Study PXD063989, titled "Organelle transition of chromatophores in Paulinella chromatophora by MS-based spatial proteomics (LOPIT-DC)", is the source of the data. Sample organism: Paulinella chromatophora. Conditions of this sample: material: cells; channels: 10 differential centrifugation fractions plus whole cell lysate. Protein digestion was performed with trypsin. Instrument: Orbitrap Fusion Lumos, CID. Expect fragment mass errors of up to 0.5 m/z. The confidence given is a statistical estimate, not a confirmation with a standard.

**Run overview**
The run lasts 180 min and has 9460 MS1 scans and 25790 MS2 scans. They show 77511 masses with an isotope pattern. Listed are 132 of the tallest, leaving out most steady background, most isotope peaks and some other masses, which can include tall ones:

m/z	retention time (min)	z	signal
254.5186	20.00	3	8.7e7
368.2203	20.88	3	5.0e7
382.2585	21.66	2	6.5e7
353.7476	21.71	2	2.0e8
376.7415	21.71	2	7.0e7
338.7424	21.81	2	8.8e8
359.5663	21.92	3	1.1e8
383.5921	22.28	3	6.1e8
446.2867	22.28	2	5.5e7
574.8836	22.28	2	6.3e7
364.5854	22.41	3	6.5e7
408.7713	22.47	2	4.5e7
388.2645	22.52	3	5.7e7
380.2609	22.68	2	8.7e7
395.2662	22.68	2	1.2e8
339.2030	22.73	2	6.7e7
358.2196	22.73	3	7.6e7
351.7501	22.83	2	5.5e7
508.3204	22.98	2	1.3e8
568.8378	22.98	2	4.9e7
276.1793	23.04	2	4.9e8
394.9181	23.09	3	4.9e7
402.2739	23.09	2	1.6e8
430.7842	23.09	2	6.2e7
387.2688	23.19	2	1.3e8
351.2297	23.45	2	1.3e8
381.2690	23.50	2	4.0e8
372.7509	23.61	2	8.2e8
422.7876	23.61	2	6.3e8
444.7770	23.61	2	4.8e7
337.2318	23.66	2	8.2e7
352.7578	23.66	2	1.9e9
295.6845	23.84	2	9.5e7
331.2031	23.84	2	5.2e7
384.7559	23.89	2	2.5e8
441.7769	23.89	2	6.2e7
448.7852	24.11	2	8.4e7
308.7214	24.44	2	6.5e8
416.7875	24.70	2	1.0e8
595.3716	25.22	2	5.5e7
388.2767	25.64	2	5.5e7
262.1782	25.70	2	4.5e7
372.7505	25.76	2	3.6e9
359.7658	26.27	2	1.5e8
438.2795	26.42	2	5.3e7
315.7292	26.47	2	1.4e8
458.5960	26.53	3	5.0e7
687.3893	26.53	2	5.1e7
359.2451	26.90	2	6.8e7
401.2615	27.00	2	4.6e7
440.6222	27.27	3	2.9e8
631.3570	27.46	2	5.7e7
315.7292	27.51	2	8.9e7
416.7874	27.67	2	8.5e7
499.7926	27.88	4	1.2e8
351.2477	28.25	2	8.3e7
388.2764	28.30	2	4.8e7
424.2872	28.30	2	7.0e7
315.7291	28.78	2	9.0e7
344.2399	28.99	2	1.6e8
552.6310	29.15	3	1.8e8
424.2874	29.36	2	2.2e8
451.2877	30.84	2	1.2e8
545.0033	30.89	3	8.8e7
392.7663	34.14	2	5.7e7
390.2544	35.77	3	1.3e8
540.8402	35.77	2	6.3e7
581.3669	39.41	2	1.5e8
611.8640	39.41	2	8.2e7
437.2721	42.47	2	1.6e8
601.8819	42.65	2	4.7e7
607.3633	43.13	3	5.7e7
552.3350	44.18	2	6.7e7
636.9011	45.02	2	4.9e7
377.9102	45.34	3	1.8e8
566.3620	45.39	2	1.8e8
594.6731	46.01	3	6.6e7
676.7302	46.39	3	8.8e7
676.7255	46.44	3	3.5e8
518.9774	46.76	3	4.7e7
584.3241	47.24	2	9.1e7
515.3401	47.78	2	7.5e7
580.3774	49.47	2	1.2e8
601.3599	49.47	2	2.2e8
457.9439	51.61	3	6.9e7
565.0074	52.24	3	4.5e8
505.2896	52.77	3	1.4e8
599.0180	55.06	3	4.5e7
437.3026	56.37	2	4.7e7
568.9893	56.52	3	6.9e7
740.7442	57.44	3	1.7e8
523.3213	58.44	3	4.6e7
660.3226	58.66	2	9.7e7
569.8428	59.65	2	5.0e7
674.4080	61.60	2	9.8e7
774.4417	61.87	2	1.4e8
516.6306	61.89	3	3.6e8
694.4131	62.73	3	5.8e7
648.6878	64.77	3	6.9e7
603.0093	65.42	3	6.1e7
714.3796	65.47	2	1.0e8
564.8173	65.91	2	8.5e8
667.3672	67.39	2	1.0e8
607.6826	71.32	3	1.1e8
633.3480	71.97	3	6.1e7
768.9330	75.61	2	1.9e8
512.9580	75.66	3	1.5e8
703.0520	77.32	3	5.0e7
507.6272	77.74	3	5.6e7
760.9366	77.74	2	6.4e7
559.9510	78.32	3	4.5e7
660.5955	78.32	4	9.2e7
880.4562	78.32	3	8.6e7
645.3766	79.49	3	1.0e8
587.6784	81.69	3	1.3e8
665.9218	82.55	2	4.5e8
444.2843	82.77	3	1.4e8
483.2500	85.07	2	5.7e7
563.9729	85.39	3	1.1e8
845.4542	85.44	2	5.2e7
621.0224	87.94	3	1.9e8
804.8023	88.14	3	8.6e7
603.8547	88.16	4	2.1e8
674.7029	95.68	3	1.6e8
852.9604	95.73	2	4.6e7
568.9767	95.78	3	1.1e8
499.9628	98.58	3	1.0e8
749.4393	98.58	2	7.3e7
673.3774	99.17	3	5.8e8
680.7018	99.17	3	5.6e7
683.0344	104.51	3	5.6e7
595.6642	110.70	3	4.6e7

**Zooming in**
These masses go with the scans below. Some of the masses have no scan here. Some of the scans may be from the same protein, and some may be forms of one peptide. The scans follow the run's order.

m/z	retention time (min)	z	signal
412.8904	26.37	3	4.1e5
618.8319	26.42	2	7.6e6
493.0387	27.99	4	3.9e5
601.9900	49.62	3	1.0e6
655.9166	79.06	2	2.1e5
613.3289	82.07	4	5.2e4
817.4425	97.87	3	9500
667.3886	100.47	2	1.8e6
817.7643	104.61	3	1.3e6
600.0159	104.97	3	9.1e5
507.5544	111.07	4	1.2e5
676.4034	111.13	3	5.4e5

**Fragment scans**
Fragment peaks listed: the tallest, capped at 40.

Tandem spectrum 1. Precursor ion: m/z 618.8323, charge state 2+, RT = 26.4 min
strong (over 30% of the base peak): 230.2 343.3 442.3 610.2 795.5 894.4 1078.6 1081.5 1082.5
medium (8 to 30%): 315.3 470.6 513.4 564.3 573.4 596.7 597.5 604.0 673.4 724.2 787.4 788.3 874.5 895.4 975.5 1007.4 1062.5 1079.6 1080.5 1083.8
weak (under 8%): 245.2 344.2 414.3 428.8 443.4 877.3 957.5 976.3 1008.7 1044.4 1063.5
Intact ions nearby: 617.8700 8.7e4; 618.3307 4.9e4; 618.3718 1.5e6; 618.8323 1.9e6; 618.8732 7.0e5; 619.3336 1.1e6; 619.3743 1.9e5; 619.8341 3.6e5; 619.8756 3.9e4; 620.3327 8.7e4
Top candidate: [TMT6plex]-LVAC[Carbamidomethyl]NSTSR 99%
Marked peaks: y2-NH3 = 245.2, a1 = 315.3, b1 = 343.3, a2 = 414.3, b2 = 442.3, b2+i = 443.4, b3 = 513.4, y5 = 564.3, precursor-H2O^2 = 610.2, b4 = 673.4, y6 = 724.2, b5 = 787.4, b5+i = 788.3, y7 = 795.5, b6 = 874.5, y8-NH3 = 877.3, y8 = 894.4, y8+i = 895.4, b7-H2O = 957.5, b7 = 975.5, b8-H2O = 1044.4, b8 = 1062.5, b8+i = 1063.5

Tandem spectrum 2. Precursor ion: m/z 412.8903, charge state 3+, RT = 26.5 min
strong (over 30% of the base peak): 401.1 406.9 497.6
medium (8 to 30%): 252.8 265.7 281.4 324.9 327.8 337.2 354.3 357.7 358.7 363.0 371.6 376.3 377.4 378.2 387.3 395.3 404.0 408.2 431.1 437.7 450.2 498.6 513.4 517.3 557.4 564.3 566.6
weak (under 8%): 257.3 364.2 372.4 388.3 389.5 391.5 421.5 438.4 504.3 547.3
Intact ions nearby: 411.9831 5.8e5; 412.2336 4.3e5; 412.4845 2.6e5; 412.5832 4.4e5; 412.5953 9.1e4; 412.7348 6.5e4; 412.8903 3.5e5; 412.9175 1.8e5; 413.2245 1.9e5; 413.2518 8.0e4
Top candidate: [TMT6plex]-LVAC[Carbamidomethyl]NSTSR 98%
Marked peaks: b4^2 = 337.2, y3 or y6^2 = 363.0, precursor-H2O^3 = 406.9, b6^2 = 437.7, y4 = 450.2, b3 = 513.4, y5-NH3 = 547.3, y5 = 564.3

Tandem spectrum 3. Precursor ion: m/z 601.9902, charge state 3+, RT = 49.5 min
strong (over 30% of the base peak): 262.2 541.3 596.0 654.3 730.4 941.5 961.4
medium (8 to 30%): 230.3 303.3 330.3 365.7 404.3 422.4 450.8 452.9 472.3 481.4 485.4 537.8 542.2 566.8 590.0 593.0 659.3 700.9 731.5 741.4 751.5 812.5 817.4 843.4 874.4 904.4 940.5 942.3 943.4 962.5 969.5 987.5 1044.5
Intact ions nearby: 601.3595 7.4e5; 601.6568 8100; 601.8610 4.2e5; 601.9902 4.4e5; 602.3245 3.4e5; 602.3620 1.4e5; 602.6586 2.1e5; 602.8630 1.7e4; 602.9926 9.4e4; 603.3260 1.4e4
Top candidate: [TMT6plex]-TAAEGAIGSYIHTGAR 99%
Marked peaks: y4 = 404.3, b7^2 = 422.4, b8^2 = 450.8, y8^2 = 452.9, y9-H2O^2 = 472.3, y9^2 = 481.4, b9-H2O^2 = 485.4, y10^2 = 537.8, y5 = 541.3, y5+i = 542.2, b10-H2O^2 = 566.8, y12-H2O^2 = 593.0, precursor-H2O^3 = 596.0, y6 = 654.3, b5 = 659.3, b12^2 = 700.9, b6 = 730.4, b6+i = 731.5, b13^2 = 751.5, y7 = 817.4, b7 = 843.4, y8 = 904.4, y9-H2O = 943.4, y9 = 961.4, y9+i = 962.5, b9-H2O = 969.5, b9 = 987.5

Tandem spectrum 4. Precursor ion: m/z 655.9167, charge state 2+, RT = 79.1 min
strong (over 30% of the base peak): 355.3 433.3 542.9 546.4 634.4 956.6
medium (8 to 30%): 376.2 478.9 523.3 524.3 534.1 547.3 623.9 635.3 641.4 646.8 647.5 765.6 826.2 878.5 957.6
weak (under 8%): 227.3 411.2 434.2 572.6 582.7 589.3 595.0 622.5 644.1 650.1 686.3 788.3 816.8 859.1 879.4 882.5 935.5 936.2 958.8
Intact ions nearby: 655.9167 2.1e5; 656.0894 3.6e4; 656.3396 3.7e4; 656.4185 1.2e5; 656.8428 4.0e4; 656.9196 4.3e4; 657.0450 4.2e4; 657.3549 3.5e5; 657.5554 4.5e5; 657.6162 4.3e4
Top candidate: IIQPAEIIGK[TMT6plex] 99%
Marked peaks: b2 = 227.3, b3 = 355.3, y1 = 376.2, y2 = 433.3, y7^2 = 478.9, b5 = 523.3, y8^2 = 542.9, y3 = 546.4, y3+i = 547.3, b6-H2O = 634.4, y4-H2O = 641.4, precursor-H2O^2 = 646.8, b8 = 878.5, b8+i = 879.4, b9 = 935.5, y7 = 956.6, y7+i = 957.6

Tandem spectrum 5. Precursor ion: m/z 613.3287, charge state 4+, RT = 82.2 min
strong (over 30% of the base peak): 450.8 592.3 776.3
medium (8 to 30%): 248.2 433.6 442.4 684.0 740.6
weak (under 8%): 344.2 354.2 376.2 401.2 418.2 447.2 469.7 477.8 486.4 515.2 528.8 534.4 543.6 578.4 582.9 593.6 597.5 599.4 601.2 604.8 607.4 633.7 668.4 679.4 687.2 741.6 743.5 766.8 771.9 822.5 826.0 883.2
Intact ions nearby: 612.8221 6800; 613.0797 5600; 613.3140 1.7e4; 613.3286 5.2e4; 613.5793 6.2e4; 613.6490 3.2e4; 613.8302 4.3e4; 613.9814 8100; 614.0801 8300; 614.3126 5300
Top candidate: [TMT6plex]-NSAGQNVALTAEVQQLLGDHR 90%
Marked peaks: b1 = 344.2, y12^2 = 684.0, b5 = 687.2, y13^2 = 740.6, y14^2 = 776.3

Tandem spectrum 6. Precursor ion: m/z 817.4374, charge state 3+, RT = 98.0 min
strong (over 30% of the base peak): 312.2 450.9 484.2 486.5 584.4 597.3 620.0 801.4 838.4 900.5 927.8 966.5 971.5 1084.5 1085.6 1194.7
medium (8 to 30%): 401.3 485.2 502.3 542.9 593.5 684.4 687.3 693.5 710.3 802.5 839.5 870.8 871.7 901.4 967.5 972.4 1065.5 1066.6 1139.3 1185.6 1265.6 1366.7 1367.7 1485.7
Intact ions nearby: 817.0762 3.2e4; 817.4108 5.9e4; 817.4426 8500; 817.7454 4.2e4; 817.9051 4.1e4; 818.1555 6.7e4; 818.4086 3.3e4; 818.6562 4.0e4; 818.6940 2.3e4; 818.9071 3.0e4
Top candidate: [TMT6plex]-NSAGQNVALTAEVQQLLGDHR 99%
Marked peaks: y2 = 312.2, b6^2 = 401.3, y4 = 484.2, y4+i = 485.2, b8^2 = 486.5, b3 = 502.3, b9^2 = 542.9, b10-H2O^2 = 584.4, b10^2 = 593.5, y5 = 597.3, b11-H2O^2 = 620.0, b5 = 687.3, b12^2 = 693.5, y6 = 710.3, b6 = 801.4, b6+i = 802.5, y7 = 838.4, y7+i = 839.5, b15^2 = 870.8, b7 = 900.5, b7+i = 901.4, b16^2 = 927.8, y8 = 966.5, y8+i = 967.5, b8 = 971.5, b8+i = 972.4, y9 = 1065.5, b9-H2O = 1066.6, b9 = 1084.5, b9+i = 1085.6, b10 = 1185.6, y10 = 1194.7, y11 = 1265.6, y12 = 1366.7

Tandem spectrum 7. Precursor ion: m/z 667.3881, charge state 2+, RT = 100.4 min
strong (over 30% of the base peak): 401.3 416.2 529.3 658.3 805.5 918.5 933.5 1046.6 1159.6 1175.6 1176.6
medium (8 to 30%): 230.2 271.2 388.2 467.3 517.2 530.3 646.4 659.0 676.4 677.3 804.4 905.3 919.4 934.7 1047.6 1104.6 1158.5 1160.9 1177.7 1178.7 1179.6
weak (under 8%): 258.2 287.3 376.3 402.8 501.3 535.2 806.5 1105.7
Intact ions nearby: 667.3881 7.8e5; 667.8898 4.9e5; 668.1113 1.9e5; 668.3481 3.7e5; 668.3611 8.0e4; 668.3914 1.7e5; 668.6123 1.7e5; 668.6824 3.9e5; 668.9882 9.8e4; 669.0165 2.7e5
Top candidate: [TMT6plex]-GEIFQELLR 99%
Marked peaks: y2-NH3 = 271.2, b1 = 287.3, a2 = 388.2, y3 = 401.3, b2 = 416.2, a3 = 501.3, b3 = 529.3, y4 = 530.3, b4 = 676.4, b4+i = 677.3, b5 = 804.4, y6 = 805.5, y6+i = 806.5, y7 = 918.5, y7+i = 919.4, b6 = 933.5, b7 = 1046.6, y8 = 1047.6, b8 = 1159.6

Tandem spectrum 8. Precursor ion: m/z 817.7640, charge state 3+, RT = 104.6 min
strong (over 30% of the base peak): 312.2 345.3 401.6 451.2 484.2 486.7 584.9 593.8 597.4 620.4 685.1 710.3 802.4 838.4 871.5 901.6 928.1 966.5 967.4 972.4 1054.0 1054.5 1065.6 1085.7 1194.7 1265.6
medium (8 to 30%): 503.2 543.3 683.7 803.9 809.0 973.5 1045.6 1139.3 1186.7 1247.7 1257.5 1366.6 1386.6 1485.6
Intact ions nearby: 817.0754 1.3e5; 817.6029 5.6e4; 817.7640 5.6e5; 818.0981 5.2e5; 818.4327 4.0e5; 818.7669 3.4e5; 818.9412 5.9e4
Relative to scan 6, this peptide measures about 0.98 Da heavier. Recurring here: that scan's y5, y6, y7, y8, y9, y10, y11 and y12.
Top candidate: [TMT6plex]-N[Deamidated]SAGQNVALTAEVQQLLGDHR 90%; [TMT6plex]-NSAGQN[Deamidated]VALTAEVQQLLGDHR 5%
The fragments leave the site open.
Marked peaks (top candidate): y2 = 312.2, b1 = 345.3, y4 = 484.2, b3 = 503.2, b4-NH3 or b9^2 = 543.3, b10-H2O^2 = 584.9, b10^2 = 593.8, y5 = 597.4, b11-H2O^2 = 620.4, y12^2 = 683.7, b12-H2O^2 = 685.1, y6 = 710.3, b6 = 802.4, y7 = 838.4, b15^2 = 871.5, b7 = 901.6, b16^2 = 928.1, y8 = 966.5, y8+i = 967.4, b8 = 972.4, b8+i = 973.5, y20^2 = 1054.0, y9 = 1065.6, b9 = 1085.7, b20^2 = 1139.3, b10 = 1186.7, y10 = 1194.7, y11-H2O = 1247.7, b11 = 1257.5, y11 = 1265.6, y12 = 1366.6, b12 = 1386.6, b13 = 1485.6

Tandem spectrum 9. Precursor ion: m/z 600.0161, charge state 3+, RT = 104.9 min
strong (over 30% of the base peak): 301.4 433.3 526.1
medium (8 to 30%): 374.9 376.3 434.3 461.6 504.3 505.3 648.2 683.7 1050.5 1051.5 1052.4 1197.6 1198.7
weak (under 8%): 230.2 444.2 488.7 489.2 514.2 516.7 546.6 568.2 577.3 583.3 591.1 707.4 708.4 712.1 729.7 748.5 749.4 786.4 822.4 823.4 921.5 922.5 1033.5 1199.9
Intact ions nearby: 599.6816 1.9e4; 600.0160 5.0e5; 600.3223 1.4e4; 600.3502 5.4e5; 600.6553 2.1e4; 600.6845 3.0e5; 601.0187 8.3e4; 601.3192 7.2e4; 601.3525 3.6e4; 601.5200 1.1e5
Top candidate: QVIGPVLDVEFPAGK[TMT6plex] 99%
Marked peaks: y4^2 = 301.4, y5^2 = 374.9, y1 = 376.3, y2 = 433.3, y2+i = 434.3, b9^2 = 461.6, y7^2 = 489.2, y3 = 504.3, y3+i = 505.3, b10-H2O^2 = 516.7, b10^2 = 526.1, y8^2 = 546.6, b6-NH3 = 577.3, y4-H2O = 583.3, b12^2 = 648.2, b13^2 = 683.7, b7 = 707.4, b14^2 = 712.1, y12^2 = 729.7, y5 = 748.5, y13^2 = 786.4, b8 = 822.4, b9 = 921.5, b10 = 1050.5, b11 = 1197.6

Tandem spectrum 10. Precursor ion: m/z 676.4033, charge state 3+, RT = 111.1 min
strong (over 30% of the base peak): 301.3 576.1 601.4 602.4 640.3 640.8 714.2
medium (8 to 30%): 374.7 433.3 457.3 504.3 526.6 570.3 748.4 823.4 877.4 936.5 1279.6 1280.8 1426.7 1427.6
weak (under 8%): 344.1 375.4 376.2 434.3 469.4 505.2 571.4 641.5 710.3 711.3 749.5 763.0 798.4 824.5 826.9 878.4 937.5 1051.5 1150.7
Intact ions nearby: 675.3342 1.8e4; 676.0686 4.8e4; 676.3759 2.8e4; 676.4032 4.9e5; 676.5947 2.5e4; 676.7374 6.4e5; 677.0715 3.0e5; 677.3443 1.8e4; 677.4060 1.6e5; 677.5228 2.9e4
Compared with scan 9, the neutral mass is about 229.16 Da heavier. Recurring here: that scan's y1, y2, y3, y4^2, y5 and y5^2. Shifted by that mass, divided by the ion's charge: that scan's b7 to 936.5, b8 to 1051.5, b9 to 1150.7, b9^2 to 576.1, b10 to 1279.6.
Top candidate: [TMT6plex]-QVIGPVLDVEFPAGK[TMT6plex] 99%
Marked peaks: y4^2 = 301.3, y5^2 = 374.7, y1 = 376.2, y2 = 433.3, y2+i = 434.3, b2 = 457.3, y3 = 504.3, y3+i = 505.2, b8^2 = 526.6, b3 = 570.3, b3+i = 571.4, b9^2 = 576.1, y4 = 601.4, y4+i = 602.4, b10^2 = 640.8, b11^2 = 714.2, y5 = 748.4, y5+i = 749.5, b13^2 = 798.4, b6 = 823.4, b6+i = 824.5, y6 = 877.4, y6+i = 878.4, b7 = 936.5, b7+i = 937.5, b8 = 1051.5, b9 = 1150.7, b10 = 1279.6, b10+i = 1280.8, b11 = 1426.7

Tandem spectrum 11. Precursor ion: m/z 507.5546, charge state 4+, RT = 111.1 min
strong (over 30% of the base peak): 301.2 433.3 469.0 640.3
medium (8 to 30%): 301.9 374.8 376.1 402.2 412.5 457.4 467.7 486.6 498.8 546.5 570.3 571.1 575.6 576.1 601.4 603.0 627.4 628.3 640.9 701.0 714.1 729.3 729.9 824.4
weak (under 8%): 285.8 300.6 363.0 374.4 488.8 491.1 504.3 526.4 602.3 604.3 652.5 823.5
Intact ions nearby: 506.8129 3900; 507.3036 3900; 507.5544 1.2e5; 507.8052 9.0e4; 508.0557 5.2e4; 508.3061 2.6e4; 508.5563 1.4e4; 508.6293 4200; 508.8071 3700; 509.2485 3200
The same neutral mass as scan 10, in a different charge state and at about the same time. Recurring here: scan 10's b8^2, b9^2, b11^2, y2, y3, y4, y4^2 and y5^2.
Top candidate: [TMT6plex]-QVIGPVLDVEFPAGK[TMT6plex] 99%
Marked peaks: y4^2 = 301.2, y5^2 = 374.8, y2 = 433.3, b2 = 457.4, b7^2 = 469.0, y7^2 = 488.8, y3 = 504.3, b8^2 = 526.4, y8^2 = 546.5, b3 = 570.3, b9^2 = 576.1, y4 = 601.4, y4+i = 602.3, y9^2 = 603.0, b4 = 627.4, b4+i = 628.3, b10^2 = 640.3, y10^2 = 652.5, y11^2 = 701.0, b11^2 = 714.1, y12^2 = 729.3, b6 = 823.5

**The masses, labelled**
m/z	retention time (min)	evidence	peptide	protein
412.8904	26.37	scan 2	[TMT6plex]-LVAC[Carbamidomethyl]NSTSR	rps16
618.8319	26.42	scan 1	[TMT6plex]-LVAC[Carbamidomethyl]NSTSR	rps16
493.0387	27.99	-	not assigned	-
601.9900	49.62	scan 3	[TMT6plex]-TAAEGAIGSYIHTGAR	tsf
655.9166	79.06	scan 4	IIQPAEIIGK[TMT6plex]	rps16
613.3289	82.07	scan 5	[TMT6plex]-NSAGQNVALTAEVQQLLGDHR	atpB
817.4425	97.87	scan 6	[TMT6plex]-NSAGQNVALTAEVQQLLGDHR	atpB
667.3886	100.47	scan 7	[TMT6plex]-GEIFQELLR	tsf
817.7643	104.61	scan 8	[TMT6plex]-N[Deamidated]SAGQNVALTAEVQQLLGDHR (site uncertain)	atpB
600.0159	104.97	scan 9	QVIGPVLDVEFPAGK[TMT6plex]	atpB
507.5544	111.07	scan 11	[TMT6plex]-QVIGPVLDVEFPAGK[TMT6plex]	atpB
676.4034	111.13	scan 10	[TMT6plex]-QVIGPVLDVEFPAGK[TMT6plex]	atpB

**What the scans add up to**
- Scans 1, 2 and 4: 2 peptides of 30S ribosomal protein S16 (rps16, B1X3Q7, Paulinella chromatophora). These scans cover residues 19-27 and 80-89 of its 121 residues.
- Scans 3 and 7: 2 peptides of Elongation factor Ts, mitochondrial (tsf, B1X438, Paulinella chromatophora). These scans cover residues 56-71 and 88-96 of its 222 residues.
- Scans 5, 6, 8, 9, 10 and 11: 2 peptides of ATP synthase subunit beta (atpB, B1X3Z5, Paulinella chromatophora). These scans cover residues 17-31 and 45-65 of its 488 residues.